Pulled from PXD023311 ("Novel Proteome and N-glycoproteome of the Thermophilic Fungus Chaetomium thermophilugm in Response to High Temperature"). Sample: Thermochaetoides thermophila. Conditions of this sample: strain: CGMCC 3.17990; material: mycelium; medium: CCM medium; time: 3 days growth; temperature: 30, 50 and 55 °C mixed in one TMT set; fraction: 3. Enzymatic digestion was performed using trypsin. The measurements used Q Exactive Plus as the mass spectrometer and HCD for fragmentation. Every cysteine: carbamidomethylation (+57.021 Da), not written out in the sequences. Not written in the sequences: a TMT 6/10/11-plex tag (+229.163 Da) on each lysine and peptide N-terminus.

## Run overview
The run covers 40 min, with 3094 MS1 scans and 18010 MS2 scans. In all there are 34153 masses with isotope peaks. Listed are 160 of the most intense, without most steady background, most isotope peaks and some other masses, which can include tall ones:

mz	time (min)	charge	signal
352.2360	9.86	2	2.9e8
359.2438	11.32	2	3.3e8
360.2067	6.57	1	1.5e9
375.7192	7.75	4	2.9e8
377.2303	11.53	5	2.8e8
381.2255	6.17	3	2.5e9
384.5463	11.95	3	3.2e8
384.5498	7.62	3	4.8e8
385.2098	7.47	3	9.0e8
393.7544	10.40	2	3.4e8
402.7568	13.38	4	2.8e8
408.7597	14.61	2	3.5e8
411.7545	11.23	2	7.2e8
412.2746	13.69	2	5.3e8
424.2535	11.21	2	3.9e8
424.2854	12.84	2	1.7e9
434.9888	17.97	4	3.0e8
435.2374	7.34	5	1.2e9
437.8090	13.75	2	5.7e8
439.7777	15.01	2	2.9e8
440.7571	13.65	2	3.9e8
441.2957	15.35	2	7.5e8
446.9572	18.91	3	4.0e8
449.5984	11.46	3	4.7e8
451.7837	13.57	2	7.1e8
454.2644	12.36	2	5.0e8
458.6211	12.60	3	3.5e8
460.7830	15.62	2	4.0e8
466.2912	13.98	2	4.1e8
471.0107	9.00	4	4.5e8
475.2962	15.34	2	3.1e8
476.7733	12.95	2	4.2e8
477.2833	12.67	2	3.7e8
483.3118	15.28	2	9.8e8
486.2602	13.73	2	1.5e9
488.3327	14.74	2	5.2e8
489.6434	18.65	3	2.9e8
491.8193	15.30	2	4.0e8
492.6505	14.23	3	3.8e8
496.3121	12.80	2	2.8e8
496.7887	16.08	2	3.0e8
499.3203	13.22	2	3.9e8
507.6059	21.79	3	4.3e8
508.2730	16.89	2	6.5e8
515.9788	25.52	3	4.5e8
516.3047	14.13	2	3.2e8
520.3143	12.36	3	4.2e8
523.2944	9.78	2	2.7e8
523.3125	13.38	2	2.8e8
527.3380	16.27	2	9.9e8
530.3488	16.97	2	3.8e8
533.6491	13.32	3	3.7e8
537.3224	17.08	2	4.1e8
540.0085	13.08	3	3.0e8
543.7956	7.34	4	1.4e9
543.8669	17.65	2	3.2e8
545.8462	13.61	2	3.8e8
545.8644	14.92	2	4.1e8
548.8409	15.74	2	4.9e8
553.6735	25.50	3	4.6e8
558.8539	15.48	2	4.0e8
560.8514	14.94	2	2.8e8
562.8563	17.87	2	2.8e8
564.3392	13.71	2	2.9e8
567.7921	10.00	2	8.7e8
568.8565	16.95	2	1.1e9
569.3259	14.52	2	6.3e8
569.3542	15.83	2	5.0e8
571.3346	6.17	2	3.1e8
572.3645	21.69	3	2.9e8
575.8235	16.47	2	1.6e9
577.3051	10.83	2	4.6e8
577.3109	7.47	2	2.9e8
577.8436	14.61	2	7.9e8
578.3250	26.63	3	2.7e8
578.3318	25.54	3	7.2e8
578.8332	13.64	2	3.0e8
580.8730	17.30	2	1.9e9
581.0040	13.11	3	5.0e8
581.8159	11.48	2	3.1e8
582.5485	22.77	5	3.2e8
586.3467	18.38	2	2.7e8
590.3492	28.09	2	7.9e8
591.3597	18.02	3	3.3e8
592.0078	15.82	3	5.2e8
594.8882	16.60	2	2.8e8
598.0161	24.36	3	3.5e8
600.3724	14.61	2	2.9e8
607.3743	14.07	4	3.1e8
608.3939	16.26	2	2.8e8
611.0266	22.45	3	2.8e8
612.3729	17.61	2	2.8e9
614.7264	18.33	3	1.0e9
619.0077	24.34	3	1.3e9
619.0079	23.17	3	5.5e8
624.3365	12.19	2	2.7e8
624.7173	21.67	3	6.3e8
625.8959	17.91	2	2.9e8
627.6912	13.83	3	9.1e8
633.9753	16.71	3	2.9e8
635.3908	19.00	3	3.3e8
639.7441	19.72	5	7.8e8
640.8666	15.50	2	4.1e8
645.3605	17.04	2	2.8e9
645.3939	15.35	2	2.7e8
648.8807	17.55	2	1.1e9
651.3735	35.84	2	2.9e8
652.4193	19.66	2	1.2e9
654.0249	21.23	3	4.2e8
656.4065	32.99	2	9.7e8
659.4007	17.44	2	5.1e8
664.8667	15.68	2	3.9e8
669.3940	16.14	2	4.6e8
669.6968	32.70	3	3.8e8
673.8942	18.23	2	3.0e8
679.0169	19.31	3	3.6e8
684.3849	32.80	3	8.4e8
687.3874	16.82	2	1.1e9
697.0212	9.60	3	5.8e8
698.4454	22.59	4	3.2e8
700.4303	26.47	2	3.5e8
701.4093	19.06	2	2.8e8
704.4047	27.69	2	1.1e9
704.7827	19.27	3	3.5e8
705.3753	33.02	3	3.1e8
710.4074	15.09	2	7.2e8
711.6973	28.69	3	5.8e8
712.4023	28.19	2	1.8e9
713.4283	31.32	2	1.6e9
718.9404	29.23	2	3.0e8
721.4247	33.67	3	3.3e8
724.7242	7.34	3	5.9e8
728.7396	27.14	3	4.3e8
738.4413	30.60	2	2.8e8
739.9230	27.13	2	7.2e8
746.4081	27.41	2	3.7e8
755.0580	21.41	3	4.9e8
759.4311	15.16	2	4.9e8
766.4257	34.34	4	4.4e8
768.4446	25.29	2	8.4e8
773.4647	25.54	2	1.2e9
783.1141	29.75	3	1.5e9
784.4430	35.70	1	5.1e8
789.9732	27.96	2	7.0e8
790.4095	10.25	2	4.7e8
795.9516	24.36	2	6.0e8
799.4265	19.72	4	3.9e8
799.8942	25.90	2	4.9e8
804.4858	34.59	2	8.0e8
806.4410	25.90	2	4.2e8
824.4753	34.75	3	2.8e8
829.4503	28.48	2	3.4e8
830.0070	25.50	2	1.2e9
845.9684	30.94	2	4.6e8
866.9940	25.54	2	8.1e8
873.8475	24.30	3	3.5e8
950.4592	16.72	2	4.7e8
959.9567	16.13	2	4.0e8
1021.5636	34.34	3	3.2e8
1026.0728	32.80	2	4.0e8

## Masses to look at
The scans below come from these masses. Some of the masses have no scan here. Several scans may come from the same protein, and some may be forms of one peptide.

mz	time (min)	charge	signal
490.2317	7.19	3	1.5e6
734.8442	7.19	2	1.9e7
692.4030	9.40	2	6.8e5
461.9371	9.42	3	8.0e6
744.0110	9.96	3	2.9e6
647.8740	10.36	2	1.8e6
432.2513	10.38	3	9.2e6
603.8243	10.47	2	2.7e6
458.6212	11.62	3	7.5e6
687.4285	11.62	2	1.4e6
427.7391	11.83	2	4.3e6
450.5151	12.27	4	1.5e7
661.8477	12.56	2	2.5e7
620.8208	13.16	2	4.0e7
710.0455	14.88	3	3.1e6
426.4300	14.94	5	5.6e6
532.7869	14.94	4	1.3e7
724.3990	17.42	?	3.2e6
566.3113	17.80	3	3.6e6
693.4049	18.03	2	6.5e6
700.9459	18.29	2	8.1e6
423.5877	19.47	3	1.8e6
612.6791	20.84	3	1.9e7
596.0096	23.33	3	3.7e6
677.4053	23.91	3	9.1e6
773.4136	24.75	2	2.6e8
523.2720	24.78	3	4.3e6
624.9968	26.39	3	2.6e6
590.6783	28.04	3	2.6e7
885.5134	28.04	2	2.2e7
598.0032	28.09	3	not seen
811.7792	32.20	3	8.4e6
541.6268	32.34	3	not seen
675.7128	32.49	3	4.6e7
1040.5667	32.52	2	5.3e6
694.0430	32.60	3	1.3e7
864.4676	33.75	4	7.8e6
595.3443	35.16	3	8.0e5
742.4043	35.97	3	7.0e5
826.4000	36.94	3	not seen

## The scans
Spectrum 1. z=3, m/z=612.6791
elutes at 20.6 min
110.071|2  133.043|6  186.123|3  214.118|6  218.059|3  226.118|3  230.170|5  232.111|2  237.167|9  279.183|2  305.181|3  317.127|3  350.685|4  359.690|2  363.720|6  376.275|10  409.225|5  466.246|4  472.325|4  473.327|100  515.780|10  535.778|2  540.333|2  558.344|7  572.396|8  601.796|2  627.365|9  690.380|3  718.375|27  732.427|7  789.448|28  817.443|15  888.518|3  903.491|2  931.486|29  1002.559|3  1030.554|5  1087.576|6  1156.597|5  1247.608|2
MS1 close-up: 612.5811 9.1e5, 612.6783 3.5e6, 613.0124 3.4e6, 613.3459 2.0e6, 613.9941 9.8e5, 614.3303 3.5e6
Call: unassigned

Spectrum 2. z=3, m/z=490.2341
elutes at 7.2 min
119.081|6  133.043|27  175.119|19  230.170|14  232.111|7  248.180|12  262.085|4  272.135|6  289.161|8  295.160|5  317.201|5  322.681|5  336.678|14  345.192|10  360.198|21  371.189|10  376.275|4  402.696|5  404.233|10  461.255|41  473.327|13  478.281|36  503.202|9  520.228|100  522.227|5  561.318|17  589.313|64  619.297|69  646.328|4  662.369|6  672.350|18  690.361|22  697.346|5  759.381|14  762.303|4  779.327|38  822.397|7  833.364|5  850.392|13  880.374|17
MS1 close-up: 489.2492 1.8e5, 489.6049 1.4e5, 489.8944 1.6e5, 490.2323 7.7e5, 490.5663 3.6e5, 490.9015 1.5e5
Call: SSGQTCVCANR (near certain)
Peak labels: 175.119 (y1 +R), 289.161 (y2 +N), 360.198 (y3 +A), 520.228 (y4 +C), 619.297 (y5 +V), 779.327 (y6 +C), 880.374 (y7 +T), 317.201 (b1 +S), 404.233 (b2 +S), 461.255 (b3 +G), 589.313 (b4 +Q), 690.361 (b5 +T), 850.392 (b6 +C), 272.135 (y2-NH3), 503.202 (y4-NH3), 762.303 (y6-NH3), 672.350 (b5-H2O), 833.364 (b6-NH3), 561.318 (a4), 662.369 (a5), 822.397 (a6), 262.085 (int(TC)), 133.043 (immonium C(cam)), 230.170 (tag ion)

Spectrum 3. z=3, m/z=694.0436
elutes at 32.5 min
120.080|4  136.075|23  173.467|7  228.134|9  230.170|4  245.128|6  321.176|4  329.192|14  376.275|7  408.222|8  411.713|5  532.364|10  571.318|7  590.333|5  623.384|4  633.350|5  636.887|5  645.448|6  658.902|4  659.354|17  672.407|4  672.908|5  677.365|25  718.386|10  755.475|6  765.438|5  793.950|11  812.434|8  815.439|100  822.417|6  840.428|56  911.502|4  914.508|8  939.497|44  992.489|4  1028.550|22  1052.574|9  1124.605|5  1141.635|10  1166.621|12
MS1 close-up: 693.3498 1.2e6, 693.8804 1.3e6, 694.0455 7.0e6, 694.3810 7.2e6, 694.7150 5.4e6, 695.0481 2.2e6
Call: TGTTSYVLNVPFLEGPR (near certain)
Peak labels: 329.192 (y3 +GPR), 571.318 (y5 +LE), 718.386 (y6 +F), 815.439 (y7 +P), 408.222 (y7++), 914.508 (y8 +V), 1028.550 (y9 +N), 1141.635 (y10 +L), 590.333 (b4), 677.365 (b5 +S), 840.428 (b6 +Y), 939.497 (b7 +V), 1052.574 (b8 +L), 1166.621 (b9 +N), 1124.605 (y10-NH3), 659.354 (b5-H2O), 822.417 (b6-H2O), 812.434 (a6), 911.502 (a7), 228.134 (int(LN)), 245.128 (int(PF)), 120.080 (immonium F), 136.075 (immonium Y), 230.170 (tag ion)

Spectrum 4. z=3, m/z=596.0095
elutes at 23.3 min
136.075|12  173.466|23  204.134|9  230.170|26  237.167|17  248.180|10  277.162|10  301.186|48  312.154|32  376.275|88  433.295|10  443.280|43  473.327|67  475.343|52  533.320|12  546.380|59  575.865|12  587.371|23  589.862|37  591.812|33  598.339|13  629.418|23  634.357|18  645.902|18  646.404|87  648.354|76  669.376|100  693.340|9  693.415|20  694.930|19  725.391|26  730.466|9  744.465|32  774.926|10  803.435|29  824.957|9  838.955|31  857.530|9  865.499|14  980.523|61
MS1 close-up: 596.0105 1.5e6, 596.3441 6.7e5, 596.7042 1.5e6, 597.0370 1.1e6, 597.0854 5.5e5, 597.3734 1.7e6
Call: NVPEPVDLM[Oxidation]AVK (near certain)
Peak labels: 376.275 (y1 +K), 475.343 (y2 +V), 546.380 (y3 +A), 693.415 (y4 +M[Oxidation]), 443.280 (b2 +NV), 669.376 (b4 +PE), 865.499 (b6 +PV), 980.523 (b7 +D), 629.418 (y4-CH4SO), 857.530 (y6-CH4SO), 312.154 (int(PVD)), 230.170 (tag ion)

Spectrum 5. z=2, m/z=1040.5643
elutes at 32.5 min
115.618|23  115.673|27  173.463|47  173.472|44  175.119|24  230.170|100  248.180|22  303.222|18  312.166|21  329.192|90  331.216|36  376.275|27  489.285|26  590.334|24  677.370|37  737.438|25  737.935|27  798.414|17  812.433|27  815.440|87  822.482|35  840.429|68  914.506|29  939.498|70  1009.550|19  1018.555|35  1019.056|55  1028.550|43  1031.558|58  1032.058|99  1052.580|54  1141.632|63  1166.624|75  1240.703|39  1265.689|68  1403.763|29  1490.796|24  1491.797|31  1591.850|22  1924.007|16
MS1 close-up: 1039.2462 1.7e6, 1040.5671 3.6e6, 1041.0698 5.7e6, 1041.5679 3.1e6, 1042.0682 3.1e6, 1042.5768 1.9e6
Same neutral mass as scan 3, at another charge and at about the same time. The peaks in common include that scan's b7, b8, b9, y3, y7, y8, y9 and y10.
Call: TGTTSYVLNVPFLEGPR (near certain)
Peak labels: 175.119 (y1 +R), 329.192 (y3 +GP), 815.440 (y7), 914.506 (y8 +V), 1028.550 (y9 +N), 1141.632 (y10 +L), 1240.703 (y11 +V), 1403.763 (y12 +Y), 1490.796 (y13 +S), 1591.850 (y14 +T), 331.216 (b1 +T), 489.285 (b3 +GT), 590.334 (b4 +T), 677.370 (b5 +S), 840.429 (b6 +Y), 939.498 (b7 +V), 1052.580 (b8 +L), 1166.624 (b9 +N), 1265.689 (b10 +V), 312.166 (y3-NH3), 798.414 (y7-NH3), 1491.797 (b12-H2O), 303.222 (a1), 812.433 (a6), 1031.558 (precursor-H2O++), 1032.058 (precursor-NH3++), 230.170 (tag ion)

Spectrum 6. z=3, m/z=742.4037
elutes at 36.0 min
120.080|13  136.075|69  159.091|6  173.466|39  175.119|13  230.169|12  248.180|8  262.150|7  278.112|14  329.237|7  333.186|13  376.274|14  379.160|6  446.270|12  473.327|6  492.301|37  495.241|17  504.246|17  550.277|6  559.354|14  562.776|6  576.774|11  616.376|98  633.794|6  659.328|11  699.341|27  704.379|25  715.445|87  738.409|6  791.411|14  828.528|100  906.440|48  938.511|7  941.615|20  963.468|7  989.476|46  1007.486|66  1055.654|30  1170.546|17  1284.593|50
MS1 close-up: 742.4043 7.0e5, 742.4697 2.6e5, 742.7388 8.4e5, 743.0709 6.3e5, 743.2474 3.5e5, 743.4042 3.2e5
Call: VYPDSDTYNILVGLLASR (near certain)
Peak labels: 175.119 (y1 +R), 262.150 (y2 +S), 333.186 (y3 +A), 446.270 (y4 +L), 559.354 (y5 +L), 616.376 (y6 +G), 715.445 (y7 +V), 828.528 (y8 +L), 941.615 (y9 +I), 1055.654 (y10 +N), 329.237 (b1 +V), 492.301 (b2 +Y), 704.379 (b4 +PD), 791.411 (b5 +S), 906.440 (b6 +D), 1007.486 (b7 +T), 1170.546 (b8 +Y), 1284.593 (b9 +N), 989.476 (b7-H2O), 278.112 (int(YN)), 379.160 (int(TYN)), 136.075 (immonium Y), 230.169 (tag ion)

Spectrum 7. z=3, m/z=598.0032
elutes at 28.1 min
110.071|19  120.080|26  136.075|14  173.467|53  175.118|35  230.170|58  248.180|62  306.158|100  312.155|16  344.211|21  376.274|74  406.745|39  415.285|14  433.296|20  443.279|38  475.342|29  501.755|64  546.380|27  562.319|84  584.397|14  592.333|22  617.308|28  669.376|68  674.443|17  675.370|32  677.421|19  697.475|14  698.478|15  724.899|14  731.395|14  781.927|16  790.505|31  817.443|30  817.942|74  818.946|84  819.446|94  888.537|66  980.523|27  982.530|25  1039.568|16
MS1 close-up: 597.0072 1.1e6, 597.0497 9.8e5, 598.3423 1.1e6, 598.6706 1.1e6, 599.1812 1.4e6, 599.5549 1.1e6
Against scan 4, this peptide measures about 5.98 Da heavier. The peaks in common include scan 4's b2, b4, y1, y2 and y3.
Call: NVPEPVDLMAVK with a sodium ion in place of a proton (+21.982 Da); the site is not settled (very likely)
Peak labels: 376.274 (y1 +K), 475.342 (y2 +V), 546.380 (y3 +A), 677.421 (y4 +M), 790.505 (y5 +L), 562.319 (y8++ +PVD[Cation:Na]), 675.370 (y10++ +PE), 724.899 (y11++ +V), 344.211 (b1 +N), 443.279 (b2 +V), 669.376 (b4 +PE), 415.285 (a2), 592.333 (precursor-NH3+++), 230.170 (tag ion)

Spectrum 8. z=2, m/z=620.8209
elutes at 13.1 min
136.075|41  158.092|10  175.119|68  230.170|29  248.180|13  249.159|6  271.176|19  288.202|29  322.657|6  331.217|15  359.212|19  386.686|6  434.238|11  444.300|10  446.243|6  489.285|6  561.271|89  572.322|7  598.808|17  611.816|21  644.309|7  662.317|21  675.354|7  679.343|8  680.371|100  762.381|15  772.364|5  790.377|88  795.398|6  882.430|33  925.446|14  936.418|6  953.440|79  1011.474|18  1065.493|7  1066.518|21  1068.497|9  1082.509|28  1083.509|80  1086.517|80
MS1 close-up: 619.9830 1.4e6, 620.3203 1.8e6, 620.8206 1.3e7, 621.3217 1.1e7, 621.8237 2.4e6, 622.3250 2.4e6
Call: ESDTQYLR (near certain)
Peak labels: 175.119 (y1 +R), 288.202 (y2 +L), 680.371 (y5 +TQY), 795.398 (y6 +D), 882.430 (y7 +S), 359.212 (b1 +E), 446.243 (b2 +S), 561.271 (b3 +D), 662.317 (b4 +T), 790.377 (b5 +Q), 953.440 (b6 +Y), 1066.518 (b7 +L), 158.092 (y1-NH3), 271.176 (y2-NH3), 434.238 (y3-NH3), 644.309 (b4-H2O), 772.364 (b5-H2O), 936.418 (b6-NH3), 331.217 (a1), 762.381 (a5), 925.446 (a6), 611.816 (precursor-H2O++), 136.075 (immonium Y), 230.170 (tag ion)

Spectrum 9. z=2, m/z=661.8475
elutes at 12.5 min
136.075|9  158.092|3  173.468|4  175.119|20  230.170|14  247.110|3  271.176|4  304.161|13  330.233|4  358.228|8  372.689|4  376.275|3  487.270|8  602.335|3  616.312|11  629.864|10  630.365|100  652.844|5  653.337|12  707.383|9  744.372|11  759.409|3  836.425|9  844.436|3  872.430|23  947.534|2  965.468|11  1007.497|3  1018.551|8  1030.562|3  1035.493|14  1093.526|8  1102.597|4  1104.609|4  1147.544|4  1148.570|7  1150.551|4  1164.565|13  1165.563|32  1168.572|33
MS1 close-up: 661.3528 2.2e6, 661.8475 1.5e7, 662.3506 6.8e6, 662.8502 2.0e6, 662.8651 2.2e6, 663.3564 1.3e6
Call: QEEQQYLR (near certain)
Peak labels: 175.119 (y1 +R), 707.383 (y5), 836.425 (y6 +E), 965.468 (y7 +E), 358.228 (b1 +Q), 487.270 (b2 +E), 616.312 (b3 +E), 744.372 (b4 +Q), 872.430 (b5 +Q), 1035.493 (b6 +Y), 1148.570 (b7 +L), 158.092 (y1-NH3), 271.176 (y2-NH3), 330.233 (a1), 844.436 (a5), 1007.497 (a6), 652.844 (precursor-H2O++), 653.337 (precursor-NH3++), 136.075 (immonium Y), 230.170 (tag ion)

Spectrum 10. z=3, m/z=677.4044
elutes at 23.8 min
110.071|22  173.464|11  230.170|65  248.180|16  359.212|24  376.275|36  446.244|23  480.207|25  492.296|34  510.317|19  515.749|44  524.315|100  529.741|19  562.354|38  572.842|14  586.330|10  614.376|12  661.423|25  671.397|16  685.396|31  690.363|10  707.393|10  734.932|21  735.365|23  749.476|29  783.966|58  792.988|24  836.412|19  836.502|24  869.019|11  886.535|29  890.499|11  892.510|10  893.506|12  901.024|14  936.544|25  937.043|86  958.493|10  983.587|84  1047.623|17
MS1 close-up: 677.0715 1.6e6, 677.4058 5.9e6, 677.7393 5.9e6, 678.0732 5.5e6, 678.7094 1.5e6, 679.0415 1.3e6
Call: ESPFKPPQVWK (near certain)
Peak labels: 376.275 (y1 +K), 562.354 (y2 +W), 661.423 (y3 +V), 886.535 (y5 +PQ), 983.587 (y6 +P), 492.296 (y6++), 792.988 (y9++ +PFK), 836.502 (y10++ +S), 359.212 (b1 +E), 446.244 (b2 +S), 690.363 (b4 +PF), 1047.623 (b5 +K), 524.315 (b5++), 572.842 (b6++ +P), 685.396 (b8++ +PQ), 734.932 (b9++ +V), 671.397 (precursor-H2O+++), 230.170 (tag ion)

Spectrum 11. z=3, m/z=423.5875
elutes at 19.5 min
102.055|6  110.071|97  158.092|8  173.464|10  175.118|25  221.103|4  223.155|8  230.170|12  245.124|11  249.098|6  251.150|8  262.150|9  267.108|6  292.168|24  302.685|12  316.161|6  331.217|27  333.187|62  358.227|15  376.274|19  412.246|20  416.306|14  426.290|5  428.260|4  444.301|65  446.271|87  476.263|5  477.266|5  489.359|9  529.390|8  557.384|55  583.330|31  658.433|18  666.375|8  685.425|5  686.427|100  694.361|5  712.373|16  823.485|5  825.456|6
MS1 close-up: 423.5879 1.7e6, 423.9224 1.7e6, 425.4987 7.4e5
Call: TILEHLASR (near certain)
Peak labels: 175.118 (y1 +R), 262.150 (y2 +S), 333.187 (y3 +A), 446.271 (y4 +L), 583.330 (y5 +H), 292.168 (y5++), 712.373 (y6 +E), 825.456 (y7 +L), 331.217 (b1 +T), 444.301 (b2 +I), 557.384 (b3 +L), 686.427 (b4 +E), 823.485 (b5 +H), 412.246 (b5++), 158.092 (y1-NH3), 245.124 (y2-NH3), 316.161 (y3-NH3), 428.260 (y4-H2O), 694.361 (y6-H2O), 426.290 (b2-H2O), 416.306 (a2), 529.390 (a3), 658.433 (a4), 223.155 (int(HL-CO)), 249.098 (int(EH-H2O)), 251.150 (int(HL)), 267.108 (int(EH)), 102.055 (immonium E), 110.071 (immonium H), 230.170 (tag ion)

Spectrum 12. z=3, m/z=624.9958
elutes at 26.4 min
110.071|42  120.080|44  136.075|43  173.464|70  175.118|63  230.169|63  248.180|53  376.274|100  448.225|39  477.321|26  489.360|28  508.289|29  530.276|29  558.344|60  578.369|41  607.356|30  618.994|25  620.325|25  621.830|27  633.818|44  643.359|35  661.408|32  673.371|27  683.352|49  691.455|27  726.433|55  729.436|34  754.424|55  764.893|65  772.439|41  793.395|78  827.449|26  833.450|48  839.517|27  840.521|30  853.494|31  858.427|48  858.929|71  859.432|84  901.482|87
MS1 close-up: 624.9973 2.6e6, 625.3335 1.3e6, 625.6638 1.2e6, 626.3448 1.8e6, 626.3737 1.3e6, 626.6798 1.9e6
Call: DAFGRDEVFVYGLR (near certain)
Peak labels: 175.118 (y1 +R), 508.289 (y4 +YGL), 607.356 (y5 +V), 754.424 (y6 +F), 853.494 (y7 +V), 620.325 (b4), 633.818 (b9++), 683.352 (b10++ +V), 764.893 (b11++ +Y), 793.395 (b12++ +G), 618.994 (precursor-H2O+++), 120.080 (immonium F), 136.075 (immonium Y), 230.169 (tag ion)
Probable co-eluting peptide: IGSEGVEPLALTTK, charge 3, m/z 625.04; its peaks: 376.274 (y1), 477.321 (y2), 578.369 (y3), 673.371 (b5), 691.455 (y4), 772.439 (b6), 901.482 (b7)

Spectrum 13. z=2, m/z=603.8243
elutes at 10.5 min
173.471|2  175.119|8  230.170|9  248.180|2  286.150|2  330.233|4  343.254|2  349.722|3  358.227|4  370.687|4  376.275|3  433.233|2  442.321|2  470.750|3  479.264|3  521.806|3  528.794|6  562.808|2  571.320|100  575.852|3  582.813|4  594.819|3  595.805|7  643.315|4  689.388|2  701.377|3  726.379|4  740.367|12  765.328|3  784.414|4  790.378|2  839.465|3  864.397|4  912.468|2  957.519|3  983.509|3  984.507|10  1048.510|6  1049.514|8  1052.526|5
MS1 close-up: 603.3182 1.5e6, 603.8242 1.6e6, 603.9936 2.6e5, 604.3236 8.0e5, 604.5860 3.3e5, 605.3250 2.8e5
Call: LVSCQQSR (very likely)
Peak labels: 175.119 (y1 +R), 765.328 (y6), 864.397 (y7 +V), 343.254 (b1 +L), 442.321 (b2 +V), 689.388 (b4 +SC), 594.819 (precursor-H2O++), 230.170 (tag ion)

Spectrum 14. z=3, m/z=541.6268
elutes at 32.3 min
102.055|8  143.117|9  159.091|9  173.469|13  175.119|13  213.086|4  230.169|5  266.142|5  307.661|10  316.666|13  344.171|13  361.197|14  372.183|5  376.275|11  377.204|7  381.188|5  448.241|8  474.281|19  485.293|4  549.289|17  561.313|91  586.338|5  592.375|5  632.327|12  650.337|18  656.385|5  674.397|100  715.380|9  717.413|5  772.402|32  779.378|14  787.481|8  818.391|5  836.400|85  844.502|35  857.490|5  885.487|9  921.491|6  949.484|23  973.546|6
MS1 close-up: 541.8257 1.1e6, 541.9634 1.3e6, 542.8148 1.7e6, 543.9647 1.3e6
Call: M[Oxidation]ATTEGILSLWR (very likely)
Peak labels: 175.119 (y1 +R), 361.197 (y2 +W), 474.281 (y3 +L), 561.313 (y4 +S), 674.397 (y5 +L), 787.481 (y6 +I), 844.502 (y7 +G), 973.546 (y8 +E), 377.204 (b1 +M[Oxidation]), 448.241 (b2 +A), 549.289 (b3 +T), 650.337 (b4 +T), 779.378 (b5 +E), 836.400 (b6 +G), 949.484 (b7 +I), 344.171 (y2-NH3), 656.385 (y5-H2O), 485.293 (b3-CH4SO), 586.338 (b4-CH4SO), 632.327 (b4-H2O), 715.380 (b5-CH4SO), 772.402 (b6-CH4SO), 818.391 (b6-H2O), 885.487 (b7-CH4SO), 921.491 (a7), 102.055 (immonium E), 159.091 (immonium W), 230.169 (tag ion)

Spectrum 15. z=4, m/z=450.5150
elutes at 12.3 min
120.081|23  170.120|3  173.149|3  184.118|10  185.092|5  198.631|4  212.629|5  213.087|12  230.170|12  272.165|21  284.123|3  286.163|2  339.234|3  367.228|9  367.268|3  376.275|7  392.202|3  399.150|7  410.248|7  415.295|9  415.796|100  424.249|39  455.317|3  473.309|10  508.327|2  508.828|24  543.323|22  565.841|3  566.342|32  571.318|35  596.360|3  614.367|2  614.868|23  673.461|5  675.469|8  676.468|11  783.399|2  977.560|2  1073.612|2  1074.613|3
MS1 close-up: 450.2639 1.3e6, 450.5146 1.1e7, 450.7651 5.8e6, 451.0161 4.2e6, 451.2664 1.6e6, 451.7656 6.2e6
Call: HGFPDADPKK (near certain)
Peak labels: 376.275 (y1 +K), 367.268 (y2++ +K), 415.796 (y3++ +P), 473.309 (y4++ +D), 508.828 (y5++ +A), 566.342 (y6++ +D), 614.868 (y7++ +P), 410.248 (y7+++), 367.228 (b1 +H), 184.118 (b1++), 424.249 (b2 +G), 212.629 (b2++), 571.318 (b3 +F), 286.163 (b3++), 783.399 (b5 +PD), 392.202 (b5++), 339.234 (a1), 543.323 (a3), 185.092 (int(PD-CO)), 213.087 (int(PD)), 284.123 (int(PDA)), 399.150 (int(PDAD)), 455.317 (int(PK)), 120.081 (immonium F), 230.170 (tag ion)

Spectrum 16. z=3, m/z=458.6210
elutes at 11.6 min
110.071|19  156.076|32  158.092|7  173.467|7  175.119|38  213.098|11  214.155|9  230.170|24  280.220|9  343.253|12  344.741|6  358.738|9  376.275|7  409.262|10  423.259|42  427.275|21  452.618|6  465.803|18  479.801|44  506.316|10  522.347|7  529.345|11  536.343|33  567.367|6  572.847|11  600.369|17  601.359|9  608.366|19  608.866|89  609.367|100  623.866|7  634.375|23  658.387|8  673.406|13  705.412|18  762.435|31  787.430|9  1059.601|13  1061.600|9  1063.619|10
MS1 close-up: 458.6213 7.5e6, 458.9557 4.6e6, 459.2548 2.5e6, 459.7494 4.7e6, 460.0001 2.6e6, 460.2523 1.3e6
Call: KEEIIQR (near certain)
Peak labels: 175.119 (y1 +R), 529.345 (y4 +IIQ), 658.387 (y5 +E), 787.430 (y6 +E), 358.738 (b2++ +KE), 423.259 (b3++ +E), 479.801 (b4++ +I), 536.343 (b5++ +I), 600.369 (b6++ +Q), 158.092 (y1-NH3), 452.618 (precursor-H2O+++), 230.170 (tag ion)

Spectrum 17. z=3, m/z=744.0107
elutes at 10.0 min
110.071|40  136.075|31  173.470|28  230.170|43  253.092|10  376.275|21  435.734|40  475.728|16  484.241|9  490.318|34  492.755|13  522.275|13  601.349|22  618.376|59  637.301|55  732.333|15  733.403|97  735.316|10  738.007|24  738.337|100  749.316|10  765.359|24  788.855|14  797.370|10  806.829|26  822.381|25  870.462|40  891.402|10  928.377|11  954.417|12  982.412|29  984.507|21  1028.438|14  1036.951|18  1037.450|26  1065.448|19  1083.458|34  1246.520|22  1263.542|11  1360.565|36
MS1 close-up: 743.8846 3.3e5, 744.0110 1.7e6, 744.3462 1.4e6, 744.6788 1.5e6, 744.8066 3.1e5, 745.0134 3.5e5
Call: YEDQGCTYNHDQNK (near certain)
Peak labels: 376.275 (y1 +K), 490.318 (y2 +N), 618.376 (y3 +Q), 733.403 (y4 +D), 870.462 (y5 +H), 435.734 (y5++), 984.507 (y6 +N), 492.755 (y6++), 797.370 (y11++), 522.275 (b2 +YE), 637.301 (b3 +D), 765.359 (b4 +Q), 822.381 (b5 +G), 982.412 (b6 +C), 1083.458 (b7 +T), 1246.520 (b8 +Y), 1360.565 (b9 +N), 749.316 (b10++ +H), 806.829 (b11++ +D), 601.349 (y3-NH3), 484.241 (y6-NH3++), 788.855 (y11-NH3++), 1065.448 (b7-H2O), 954.417 (a6), 738.007 (precursor-H2O+++), 738.337 (precursor-NH3+++), 253.092 (int(HD)), 110.071 (immonium H), 136.075 (immonium Y), 230.170 (tag ion)

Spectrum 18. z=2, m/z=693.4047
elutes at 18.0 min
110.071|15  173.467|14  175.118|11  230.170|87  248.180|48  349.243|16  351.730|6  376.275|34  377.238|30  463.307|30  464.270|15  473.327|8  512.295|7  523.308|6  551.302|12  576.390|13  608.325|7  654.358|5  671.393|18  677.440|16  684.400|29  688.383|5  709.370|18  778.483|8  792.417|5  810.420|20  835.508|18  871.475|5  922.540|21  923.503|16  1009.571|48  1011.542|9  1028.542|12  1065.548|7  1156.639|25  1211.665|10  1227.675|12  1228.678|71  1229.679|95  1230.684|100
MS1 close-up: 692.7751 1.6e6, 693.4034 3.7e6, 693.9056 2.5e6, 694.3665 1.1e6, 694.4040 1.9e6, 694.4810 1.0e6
Call: FSSGTTLSK (near certain)
Peak labels: 376.275 (y1 +K), 463.307 (y2 +S), 576.390 (y3 +L), 677.440 (y4 +T), 778.483 (y5 +T), 835.508 (y6 +G), 922.540 (y7 +S), 1009.571 (y8 +S), 377.238 (b1 +F), 464.270 (b2 +S), 551.302 (b3 +S), 608.325 (b4 +G), 709.370 (b5 +T), 810.420 (b6 +T), 923.503 (b7 +L), 349.243 (a1), 523.308 (a3), 684.400 (precursor-H2O++), 230.170 (tag ion)

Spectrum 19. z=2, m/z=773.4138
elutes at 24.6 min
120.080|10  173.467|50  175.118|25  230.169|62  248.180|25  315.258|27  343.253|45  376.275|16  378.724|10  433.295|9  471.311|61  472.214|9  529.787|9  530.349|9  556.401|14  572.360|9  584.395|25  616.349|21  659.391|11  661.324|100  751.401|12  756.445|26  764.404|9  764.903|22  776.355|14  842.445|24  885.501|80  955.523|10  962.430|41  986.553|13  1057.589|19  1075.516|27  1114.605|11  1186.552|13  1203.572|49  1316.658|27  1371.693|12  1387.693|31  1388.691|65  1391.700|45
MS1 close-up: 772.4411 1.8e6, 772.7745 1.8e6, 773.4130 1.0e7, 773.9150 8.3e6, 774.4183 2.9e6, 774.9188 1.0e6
Call: LQLWDTAGQER (toss-up); else LQIWDTAGQER (toss-up)
Peak labels for the first candidate: 175.118 (y1 +R), 661.324 (y6), 776.355 (y7 +D), 962.430 (y8 +W), 1075.516 (y9 +L), 1203.572 (y10 +Q), 343.253 (b1 +L), 471.311 (b2 +Q), 584.395 (b3 +L), 885.501 (b5 +WD), 986.553 (b6 +T), 1057.589 (b7 +A), 1114.605 (b8 +G), 472.214 (y4-NH3), 1186.552 (y10-NH3), 315.258 (a1), 556.401 (a3), 764.404 (precursor-H2O++), 764.903 (precursor-NH3++), 230.169 (tag ion)

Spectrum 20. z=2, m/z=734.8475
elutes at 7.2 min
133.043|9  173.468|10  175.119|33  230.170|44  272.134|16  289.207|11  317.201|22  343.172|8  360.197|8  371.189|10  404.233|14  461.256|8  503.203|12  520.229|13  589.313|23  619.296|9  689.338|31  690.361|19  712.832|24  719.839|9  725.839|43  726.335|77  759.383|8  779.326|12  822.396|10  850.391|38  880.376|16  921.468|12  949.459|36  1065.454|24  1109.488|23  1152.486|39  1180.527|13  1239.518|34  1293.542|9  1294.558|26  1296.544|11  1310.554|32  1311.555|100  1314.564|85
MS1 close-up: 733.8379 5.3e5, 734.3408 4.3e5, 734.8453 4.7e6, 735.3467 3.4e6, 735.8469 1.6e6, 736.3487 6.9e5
Same neutral mass as scan 2, at another charge and at about the same time. Recurring here: that scan's b5, b6, y1, y3, y4, y5, y6 and y7.
Call: SSGQTCVCANR (near certain)
Peak labels: 175.119 (y1 +R), 360.197 (y3 +AN), 520.229 (y4 +C), 619.296 (y5 +V), 779.326 (y6 +C), 880.376 (y7 +T), 1065.454 (y9 +GQ), 1152.486 (y10 +S), 317.201 (b1 +S), 404.233 (b2 +S), 461.256 (b3 +G), 589.313 (b4 +Q), 690.361 (b5 +T), 850.391 (b6 +C), 949.459 (b7 +V), 1109.488 (b8 +C), 1180.527 (b9 +A), 1294.558 (b10 +N), 272.134 (y2-NH3), 343.172 (y3-NH3), 503.203 (y4-NH3), 289.207 (a1), 822.396 (a6), 921.468 (a7), 725.839 (precursor-H2O++), 726.335 (precursor-NH3++), 133.043 (immonium C(cam)), 230.170 (tag ion)

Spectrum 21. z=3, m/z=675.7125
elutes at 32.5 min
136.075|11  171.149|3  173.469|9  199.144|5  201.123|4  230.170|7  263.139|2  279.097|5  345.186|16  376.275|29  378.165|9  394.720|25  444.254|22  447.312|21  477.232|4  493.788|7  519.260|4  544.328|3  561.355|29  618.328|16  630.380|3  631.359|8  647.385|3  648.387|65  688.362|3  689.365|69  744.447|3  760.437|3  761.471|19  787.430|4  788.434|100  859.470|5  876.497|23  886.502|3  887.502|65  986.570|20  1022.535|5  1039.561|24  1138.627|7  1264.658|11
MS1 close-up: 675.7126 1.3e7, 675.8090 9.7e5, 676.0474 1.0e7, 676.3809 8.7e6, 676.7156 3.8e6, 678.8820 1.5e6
Call: DSSVAVVVYDISNAK (near certain)
Peak labels: 376.275 (y1 +K), 447.312 (y2 +A), 561.355 (y3 +N), 648.387 (y4 +S), 761.471 (y5 +I), 876.497 (y6 +D), 1039.561 (y7 +Y), 1138.627 (y8 +V), 519.260 (b3 +DSS), 618.328 (b4 +V), 689.365 (b5 +A), 788.434 (b6 +V), 887.502 (b7 +V), 986.570 (b8 +V), 1264.658 (b10 +YD), 544.328 (y3-NH3), 630.380 (y4-H2O), 631.359 (y4-NH3), 744.447 (y5-NH3), 859.470 (y6-NH3), 1022.535 (y7-NH3), 760.437 (a6), 171.149 (int(VV-CO)), 199.144 (int(VV)), 201.123 (int(IS)), 263.139 (int(VY)), 279.097 (int(YD)), 378.165 (int(VYD)), 477.232 (int(VVYD)), 136.075 (immonium Y), 230.170 (tag ion)

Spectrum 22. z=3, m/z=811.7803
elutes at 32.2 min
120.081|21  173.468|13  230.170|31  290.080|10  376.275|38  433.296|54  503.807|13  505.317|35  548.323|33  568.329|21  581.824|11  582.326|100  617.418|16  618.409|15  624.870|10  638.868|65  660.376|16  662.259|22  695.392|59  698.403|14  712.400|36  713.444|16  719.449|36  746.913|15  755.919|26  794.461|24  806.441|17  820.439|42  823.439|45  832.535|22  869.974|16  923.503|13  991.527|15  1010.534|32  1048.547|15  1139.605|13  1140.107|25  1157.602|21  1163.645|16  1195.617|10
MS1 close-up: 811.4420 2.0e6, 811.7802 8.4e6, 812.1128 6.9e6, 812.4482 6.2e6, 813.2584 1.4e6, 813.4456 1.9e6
Call: KEGNFEIFSEVFDGK (near certain)
Peak labels: 376.275 (y1 +K), 433.296 (y2 +G), 548.323 (y3 +D), 695.392 (y4 +F), 794.461 (y5 +V), 923.503 (y6 +E), 1010.534 (y7 +S), 1157.602 (y8 +F), 1163.645 (b6), 582.326 (b6++), 638.868 (b7++ +I), 712.400 (b8++ +F), 755.919 (b9++ +S), 820.439 (b10++ +E), 869.974 (b11++ +V), 746.913 (b9-H2O++), 120.081 (immonium F), 230.170 (tag ion)

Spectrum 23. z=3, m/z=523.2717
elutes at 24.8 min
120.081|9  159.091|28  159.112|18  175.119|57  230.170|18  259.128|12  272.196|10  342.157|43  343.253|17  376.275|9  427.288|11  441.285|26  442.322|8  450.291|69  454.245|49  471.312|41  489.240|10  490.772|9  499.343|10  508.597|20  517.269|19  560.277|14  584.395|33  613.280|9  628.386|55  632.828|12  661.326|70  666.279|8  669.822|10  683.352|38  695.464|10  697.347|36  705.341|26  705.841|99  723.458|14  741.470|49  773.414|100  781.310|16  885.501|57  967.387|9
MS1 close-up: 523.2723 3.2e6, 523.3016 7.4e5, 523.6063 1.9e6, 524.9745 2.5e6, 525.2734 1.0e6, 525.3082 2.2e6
Call: LQLWDTAGQER and a sodium ion in place of a proton (+21.982 Da), position not fixed by the fragments (toss-up); else LQIWDTAGQER with a sodium ion in place of a proton (+21.982 Da) (unlocalised) (toss-up)
Peak labels for the first candidate: 175.119 (y1 +R), 489.240 (y4 +GQE), 560.277 (y5 +A), 661.326 (y6 +T), 613.280 (y10++), 343.253 (b1 +L), 471.312 (b2 +Q), 584.395 (b3 +L), 781.310 (y7-NH3), 967.387 (y8-NH3), 517.269 (precursor-H2O+++), 159.091 (immonium W), 230.170 (tag ion)

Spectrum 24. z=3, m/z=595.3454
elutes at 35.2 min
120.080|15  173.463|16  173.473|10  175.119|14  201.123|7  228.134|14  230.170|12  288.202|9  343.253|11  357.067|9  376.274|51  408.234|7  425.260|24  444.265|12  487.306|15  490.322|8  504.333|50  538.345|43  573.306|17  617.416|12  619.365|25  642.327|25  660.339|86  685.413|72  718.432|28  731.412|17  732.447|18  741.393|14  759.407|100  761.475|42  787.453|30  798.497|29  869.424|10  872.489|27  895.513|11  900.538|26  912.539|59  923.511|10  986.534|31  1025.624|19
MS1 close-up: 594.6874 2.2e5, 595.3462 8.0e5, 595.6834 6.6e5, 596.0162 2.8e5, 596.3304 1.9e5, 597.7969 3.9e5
Call: VDESVLNLFLHLR (near certain)
Peak labels: 175.119 (y1 +R), 288.202 (y2 +L), 425.260 (y3 +H), 538.345 (y4 +L), 685.413 (y5 +F), 798.497 (y6 +L), 912.539 (y7 +N), 1025.624 (y8 +L), 444.265 (b2 +VD), 573.306 (b3 +E), 660.339 (b4 +S), 759.407 (b5 +V), 872.489 (b6 +L), 986.534 (b7 +N), 408.234 (y3-NH3), 895.513 (y7-NH3), 642.327 (b4-H2O), 741.393 (b5-H2O), 731.412 (a5), 228.134 (int(LN)), 120.080 (immonium F), 230.170 (tag ion)

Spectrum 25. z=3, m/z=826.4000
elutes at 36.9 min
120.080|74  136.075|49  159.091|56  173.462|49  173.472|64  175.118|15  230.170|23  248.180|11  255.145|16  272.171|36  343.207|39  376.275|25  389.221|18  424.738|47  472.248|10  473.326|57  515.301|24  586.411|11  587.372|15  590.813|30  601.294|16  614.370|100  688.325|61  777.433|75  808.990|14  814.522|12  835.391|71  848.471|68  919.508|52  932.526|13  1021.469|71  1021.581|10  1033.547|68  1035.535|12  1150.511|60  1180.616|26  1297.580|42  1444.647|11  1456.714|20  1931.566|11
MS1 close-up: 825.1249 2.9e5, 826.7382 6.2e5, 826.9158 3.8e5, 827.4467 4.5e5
Call: GEVVYAANFFEWFSEEAPR (near certain)
Peak labels: 175.118 (y1 +R), 272.171 (y2 +P), 343.207 (y3 +A), 472.248 (y4 +E), 601.294 (y5 +E), 688.325 (y6 +S), 835.391 (y7 +F), 1021.469 (y8 +W), 1150.511 (y9 +E), 1297.580 (y10 +F), 1444.647 (y11 +F), 515.301 (b3 +GEV), 614.370 (b4 +V), 777.433 (b5 +Y), 848.471 (b6 +A), 919.508 (b7 +A), 1033.547 (b8 +N), 1180.616 (b9 +F), 1456.714 (b11 +FE), 255.145 (y2-NH3), 120.080 (immonium F), 136.075 (immonium Y), 159.091 (immonium W), 230.170 (tag ion)

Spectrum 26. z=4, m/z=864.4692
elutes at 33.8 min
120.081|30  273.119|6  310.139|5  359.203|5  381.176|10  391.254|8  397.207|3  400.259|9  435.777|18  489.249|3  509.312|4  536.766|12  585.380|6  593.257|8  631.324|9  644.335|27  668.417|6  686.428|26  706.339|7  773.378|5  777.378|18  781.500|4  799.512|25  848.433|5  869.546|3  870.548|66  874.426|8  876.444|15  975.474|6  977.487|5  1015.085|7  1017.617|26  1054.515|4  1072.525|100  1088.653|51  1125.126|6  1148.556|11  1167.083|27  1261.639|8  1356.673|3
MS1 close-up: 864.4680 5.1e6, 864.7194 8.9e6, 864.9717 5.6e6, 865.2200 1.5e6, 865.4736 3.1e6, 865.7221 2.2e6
Call: AAEEFAEQVGYPVLVRPSYVLSGAAMTVIR with an M+2 precursor (toss-up)
Peak labels: 1015.085 (y19++), 1125.126 (y21++ +GY), 848.433 (b6), 977.487 (b7 +E), 1261.639 (b10 +QVG), 120.081 (immonium F)

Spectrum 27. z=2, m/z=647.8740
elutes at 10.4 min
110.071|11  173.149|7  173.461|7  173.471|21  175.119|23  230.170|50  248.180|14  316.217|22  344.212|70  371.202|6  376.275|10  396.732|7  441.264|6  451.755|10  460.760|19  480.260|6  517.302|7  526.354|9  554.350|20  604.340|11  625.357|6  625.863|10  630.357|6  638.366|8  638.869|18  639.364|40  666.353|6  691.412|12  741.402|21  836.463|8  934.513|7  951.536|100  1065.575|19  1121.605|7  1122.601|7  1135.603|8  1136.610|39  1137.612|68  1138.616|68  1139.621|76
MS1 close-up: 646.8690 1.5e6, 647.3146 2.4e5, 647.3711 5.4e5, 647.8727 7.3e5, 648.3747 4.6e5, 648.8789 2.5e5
Call: NPIHTQLSR (near certain)
Peak labels: 175.119 (y1 +R), 604.340 (y5), 741.402 (y6 +H), 371.202 (y6++), 951.536 (y8 +PI), 344.212 (b1 +N), 441.264 (b2 +P), 554.350 (b3 +I), 691.412 (b4 +H), 396.732 (b5++ +T), 460.760 (b6++ +Q), 517.302 (b7++ +L), 934.513 (y8-NH3), 451.755 (b6-H2O++), 316.217 (a1), 526.354 (a3), 638.869 (precursor-H2O++), 639.364 (precursor-NH3++), 480.260 (int(IHTQ)), 110.071 (immonium H), 230.170 (tag ion)

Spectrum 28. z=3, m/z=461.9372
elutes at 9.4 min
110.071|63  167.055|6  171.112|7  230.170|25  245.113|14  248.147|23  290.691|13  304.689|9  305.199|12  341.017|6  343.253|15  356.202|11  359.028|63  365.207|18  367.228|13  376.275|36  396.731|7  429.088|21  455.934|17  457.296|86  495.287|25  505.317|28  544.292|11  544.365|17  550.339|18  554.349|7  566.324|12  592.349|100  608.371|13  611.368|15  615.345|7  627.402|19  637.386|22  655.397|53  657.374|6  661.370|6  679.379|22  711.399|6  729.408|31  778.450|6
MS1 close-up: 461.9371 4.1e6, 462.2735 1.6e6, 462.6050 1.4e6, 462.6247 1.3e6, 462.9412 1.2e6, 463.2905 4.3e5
Call: LNPTHSEK (near certain)
Peak labels: 376.275 (y1 +K), 505.317 (y2 +E), 592.349 (y3 +S), 729.408 (y4 +H), 365.207 (y4++), 343.253 (b1 +L), 457.296 (b2 +N), 554.349 (b3 +P), 655.397 (b4 +T), 396.731 (b5++ +H), 711.399 (y4-H2O), 356.202 (y4-H2O++), 637.386 (b4-H2O), 627.402 (a4), 455.934 (precursor-H2O+++), 110.071 (immonium H), 230.170 (tag ion)

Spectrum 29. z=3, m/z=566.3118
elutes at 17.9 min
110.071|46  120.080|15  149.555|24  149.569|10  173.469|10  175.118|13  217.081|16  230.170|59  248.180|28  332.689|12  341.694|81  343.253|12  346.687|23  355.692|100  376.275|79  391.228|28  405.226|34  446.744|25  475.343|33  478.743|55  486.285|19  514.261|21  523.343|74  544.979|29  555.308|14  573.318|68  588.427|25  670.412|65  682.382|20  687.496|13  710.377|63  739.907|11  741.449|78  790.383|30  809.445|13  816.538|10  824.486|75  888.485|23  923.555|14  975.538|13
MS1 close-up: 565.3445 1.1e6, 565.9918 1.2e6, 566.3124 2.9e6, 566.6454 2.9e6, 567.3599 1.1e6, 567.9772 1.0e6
Call: QQSHVM[Oxidation]AFFK (near certain)
Peak labels: 376.275 (y1 +K), 523.343 (y2 +F), 670.412 (y3 +F), 741.449 (y4 +A), 888.485 (y5 +M[Oxidation]), 486.285 (b2 +QQ), 573.318 (b3 +S), 710.377 (b4 +H), 355.692 (b4++), 809.445 (b5 +V), 405.226 (b5++), 478.743 (b6++ +M[Oxidation]), 514.261 (b7++ +A), 824.486 (y5-CH4SO), 923.555 (y6-CH4SO), 555.308 (b3-H2O), 346.687 (b4-H2O++), 682.382 (a4), 544.979 (precursor-CH4SO+++), 110.071 (immonium H), 120.080 (immonium F), 230.170 (tag ion)

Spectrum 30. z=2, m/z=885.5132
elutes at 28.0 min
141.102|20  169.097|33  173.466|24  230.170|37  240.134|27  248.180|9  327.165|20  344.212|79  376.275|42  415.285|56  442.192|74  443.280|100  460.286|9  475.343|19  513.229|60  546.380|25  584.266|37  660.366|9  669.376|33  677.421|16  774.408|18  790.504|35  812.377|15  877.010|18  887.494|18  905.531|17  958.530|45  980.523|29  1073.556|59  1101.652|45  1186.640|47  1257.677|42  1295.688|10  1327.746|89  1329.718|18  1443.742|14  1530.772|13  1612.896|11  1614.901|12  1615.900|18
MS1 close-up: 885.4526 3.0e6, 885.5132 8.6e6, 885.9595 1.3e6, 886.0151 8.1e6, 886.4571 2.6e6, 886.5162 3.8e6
Compared with scan 4, the neutral mass is about 15.99 Da lighter. Recurring here: that scan's b2, b4, b7, y1, y2 and y3. Shifted by that mass: that scan's y4 to 677.421.
Call: NVPEPVDLMAVK (near certain)
Peak labels: 376.275 (y1 +K), 475.343 (y2 +V), 546.380 (y3 +A), 677.421 (y4 +M), 790.504 (y5 +L), 905.531 (y6 +D), 1101.652 (y8 +PV), 1327.746 (y10 +PE), 344.212 (b1 +N), 443.280 (b2 +V), 669.376 (b4 +PE), 980.523 (b7 +PVD), 1295.688 (b10 +LMA), 415.285 (a2), 230.170 (tag ion)

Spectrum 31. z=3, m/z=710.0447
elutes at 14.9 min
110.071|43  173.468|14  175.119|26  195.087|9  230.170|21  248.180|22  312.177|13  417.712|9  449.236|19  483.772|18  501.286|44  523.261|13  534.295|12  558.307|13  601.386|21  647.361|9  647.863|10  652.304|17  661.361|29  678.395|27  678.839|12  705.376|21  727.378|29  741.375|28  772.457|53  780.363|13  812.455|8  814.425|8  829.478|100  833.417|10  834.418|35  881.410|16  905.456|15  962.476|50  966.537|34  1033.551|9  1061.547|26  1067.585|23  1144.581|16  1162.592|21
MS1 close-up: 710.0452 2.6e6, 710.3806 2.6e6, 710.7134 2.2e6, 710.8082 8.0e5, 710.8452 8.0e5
Call: VGN[Deamidated]GFEAGVTHGPLIHHR (near certain)
Peak labels: 175.119 (y1 +R), 312.177 (y2 +H), 449.236 (y3 +H), 772.457 (y6 +PLI), 829.478 (y7 +G), 966.537 (y8 +H), 483.772 (y8++), 1067.585 (y9 +T), 534.295 (y9++), 647.863 (y12++ +AGV), 814.425 (y15++ +GFE), 501.286 (b3 +VGN[Deamidated]), 558.307 (b4 +G), 705.376 (b5 +F), 834.418 (b6 +E), 905.456 (b7 +A), 962.476 (b8 +G), 1061.547 (b9 +V), 1162.592 (b10 +T), 678.839 (b12++ +HG), 812.455 (y7-NH3), 1144.581 (b10-H2O), 1033.551 (a9), 195.087 (int(HG)), 110.071 (immonium H), 230.170 (tag ion)

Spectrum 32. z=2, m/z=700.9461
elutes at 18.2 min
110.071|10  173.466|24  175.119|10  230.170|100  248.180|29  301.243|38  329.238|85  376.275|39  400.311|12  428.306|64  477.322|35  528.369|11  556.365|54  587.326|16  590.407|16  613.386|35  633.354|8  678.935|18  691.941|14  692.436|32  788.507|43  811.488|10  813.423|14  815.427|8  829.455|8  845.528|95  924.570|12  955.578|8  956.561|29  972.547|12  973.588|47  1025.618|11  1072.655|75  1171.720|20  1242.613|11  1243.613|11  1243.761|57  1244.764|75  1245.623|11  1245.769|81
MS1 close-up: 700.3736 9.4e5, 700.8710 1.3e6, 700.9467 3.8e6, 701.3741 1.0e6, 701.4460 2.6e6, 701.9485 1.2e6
Call: VVQGPTLTK (near certain)
Peak labels: 376.275 (y1 +K), 477.322 (y2 +T), 590.407 (y3 +L), 788.507 (y5 +PT), 845.528 (y6 +G), 973.588 (y7 +Q), 1072.655 (y8 +V), 329.238 (b1 +V), 428.306 (b2 +V), 556.365 (b3 +Q), 613.386 (b4 +G), 811.488 (b6 +PT), 924.570 (b7 +L), 1025.618 (b8 +T), 955.578 (y7-H2O), 956.561 (y7-NH3), 301.243 (a1), 400.311 (a2), 528.369 (a3), 691.941 (precursor-H2O++), 692.436 (precursor-NH3++), 230.170 (tag ion)

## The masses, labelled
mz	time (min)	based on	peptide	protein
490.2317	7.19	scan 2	SSGQTCVCANR	Succinate-semialdehyde dehydrogenase (G0SHV5)
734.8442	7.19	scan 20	SSGQTCVCANR	Succinate-semialdehyde dehydrogenase (G0SHV5)
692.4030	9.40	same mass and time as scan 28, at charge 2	LNPTHSEK	Microbial-type PARG catalytic domain-containing protein (G0S4C6)
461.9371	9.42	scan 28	LNPTHSEK	Microbial-type PARG catalytic domain-containing protein (G0S4C6)
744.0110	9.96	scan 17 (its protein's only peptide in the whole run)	YEDQGCTYNHDQNK	PAN3 (rests on one peptide)
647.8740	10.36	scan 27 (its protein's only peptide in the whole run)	NPIHTQLSR	Uncharacterized protein (G0S1M8) (rests on one peptide)
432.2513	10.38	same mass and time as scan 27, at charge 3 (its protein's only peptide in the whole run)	NPIHTQLSR	Uncharacterized protein (G0S1M8) (rests on one peptide)
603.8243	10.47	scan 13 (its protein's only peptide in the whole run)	LVSCQQSR	Hydrolase-like protein (G0S9J6) (rests on one peptide)
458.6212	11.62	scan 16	KEEIIQR	Tyrosine specific protein phosphatases domain-containing protein (G0S0V5)
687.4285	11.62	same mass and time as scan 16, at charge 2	KEEIIQR	Tyrosine specific protein phosphatases domain-containing protein (G0S0V5)
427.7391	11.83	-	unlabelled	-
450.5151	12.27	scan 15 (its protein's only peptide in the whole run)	HGFPDADPKK	Hyaluronan/mRNA-binding protein domain-containing protein (G0SEB7) (rests on one peptide)
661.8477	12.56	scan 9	QEEQQYLR	Dolichyl-diphosphooligosaccharide--protein glycosyltransferase subunit 1 (G0SCG8)
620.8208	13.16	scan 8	ESDTQYLR	Dolichyl-diphosphooligosaccharide--protein glycosyltransferase subunit 1 (G0SCG8)
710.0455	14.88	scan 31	VGN[Deamidated]GFEAGVTHGPLIHHR	Succinate-semialdehyde dehydrogenase (G0SHV5)
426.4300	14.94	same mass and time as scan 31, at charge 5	VGN[Deamidated]GFEAGVTHGPLIHHR	Succinate-semialdehyde dehydrogenase (G0SHV5)
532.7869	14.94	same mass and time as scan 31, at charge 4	VGN[Deamidated]GFEAGVTHGPLIHHR	Succinate-semialdehyde dehydrogenase (G0SHV5)
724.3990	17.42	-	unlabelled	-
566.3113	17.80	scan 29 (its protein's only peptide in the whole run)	QQSHVM[Oxidation]AFFK	NADH-ubiquinone oxidoreductase B14 subunit-like protein (G0S4Q3) (rests on one peptide)
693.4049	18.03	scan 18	FSSGTTLSK	P68 RBP/TagC-like beta-propeller domain-containing protein (G0SG64)
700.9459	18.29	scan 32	VVQGPTLTK	P68 RBP/TagC-like beta-propeller domain-containing protein (G0SG64)
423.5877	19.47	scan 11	TILEHLASR	Tyrosine specific protein phosphatases domain-containing protein (G0S0V5)
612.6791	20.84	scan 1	unlabelled	-
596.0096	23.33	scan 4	NVPEPVDLM[Oxidation]AVK	Carbamoyl phosphate synthase arginine-specific large chain, mitochondrial (G0S0B3)
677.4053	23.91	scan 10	ESPFKPPQVWK	Dolichyl-diphosphooligosaccharide--protein glycosyltransferase subunit 1 (G0SCG8)
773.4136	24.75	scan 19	LQLWDTAGQER (I or L uncertain)	Putative GTP-binding protein (G0S496)
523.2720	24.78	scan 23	LQLWDTAGQER with a sodium ion in place of a proton (+21.982 Da) (unlocalised) (I or L uncertain)	Putative GTP-binding protein (G0S496)
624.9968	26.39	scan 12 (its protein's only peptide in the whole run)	DAFGRDEVFVYGLR	Ubiquitin ligase activity-like protein (G0S608) (rests on one peptide)
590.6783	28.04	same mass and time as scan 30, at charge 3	NVPEPVDLMAVK	Carbamoyl phosphate synthase arginine-specific large chain, mitochondrial (G0S0B3)
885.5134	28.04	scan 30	NVPEPVDLMAVK	Carbamoyl phosphate synthase arginine-specific large chain, mitochondrial (G0S0B3)
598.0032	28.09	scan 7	NVPEPVDLMAVK + a sodium ion in place of a proton (+21.982 Da) (site open)	Carbamoyl phosphate synthase arginine-specific large chain, mitochondrial (G0S0B3)
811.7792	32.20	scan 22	KEGNFEIFSEVFDGK	Microbial-type PARG catalytic domain-containing protein (G0S4C6)
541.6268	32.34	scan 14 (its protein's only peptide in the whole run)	M[Oxidation]ATTEGILSLWR	Autophagy-related protein 9 (G0SAZ3) (rests on one peptide)
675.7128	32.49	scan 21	DSSVAVVVYDISNAK	Putative GTP-binding protein (G0S496)
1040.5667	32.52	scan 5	TGTTSYVLNVPFLEGPR	Dolichyl-diphosphooligosaccharide--protein glycosyltransferase subunit 1 (G0SCG8)
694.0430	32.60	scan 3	TGTTSYVLNVPFLEGPR	Dolichyl-diphosphooligosaccharide--protein glycosyltransferase subunit 1 (G0SCG8)
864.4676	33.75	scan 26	AAEEFAEQVGYPVLVRPSYVLSGAAMTVIR with an M+2 precursor (uncertain)	Carbamoyl phosphate synthase arginine-specific large chain, mitochondrial (G0S0B3), if the peptide is right
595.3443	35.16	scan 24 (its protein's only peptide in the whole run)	VDESVLNLFLHLR	Nucleolar complex-associated protein 3 (G0S5L0) (rests on one peptide)
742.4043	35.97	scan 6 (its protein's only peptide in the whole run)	VYPDSDTYNILVGLLASR	Tetratricopeptide repeat domain-containing protein (G0S484) (rests on one peptide)
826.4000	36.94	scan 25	GEVVYAANFFEWFSEEAPR	Succinate-semialdehyde dehydrogenase (G0SHV5)

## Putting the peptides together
- Scans 2, 20, 25 and 31: 3 peptides of Succinate-semialdehyde dehydrogenase (CTHT_0073510, G0SHV5, Chaetomium thermophilum). These scans cover residues 111-129, 290-300 and 324-341 of its 495 residues.
- Scans 3, 5, 8, 9 and 10: 4 peptides of Dolichyl-diphosphooligosaccharide--protein glycosyltransferase subunit 1 (CTHT_0057180, G0SCG8, Chaetomium thermophilum). These scans cover residues 23-33, 104-111, 145-152 and 353-369 of its 487 residues.
- Scans 11 and 16: 2 peptides of Tyrosine specific protein phosphatases domain-containing protein (CTHT_0011380, G0S0V5, Chaetomium thermophilum). These scans cover residues 173-181 and 231-237 of its 319 residues.
- Scans 18 and 32: 2 peptides of P68 RBP/TagC-like beta-propeller domain-containing protein (CTHT_0065190, G0SG64, Chaetomium thermophilum). These scans cover residues 134-142 and 255-263 of its 312 residues.
- Scans 19, 21 and 23: 2 peptides of Putative GTP-binding protein (CTHT_0039390, G0S496, Chaetomium thermophilum). These scans cover residues 70-80 and 91-105 of its 213 residues.
- Scans 22 and 28: 2 peptides of Microbial-type PARG catalytic domain-containing protein (CTHT_0039700, G0S4C6, Chaetomium thermophilum). These scans cover residues 36-43 and 368-382 of its 390 residues.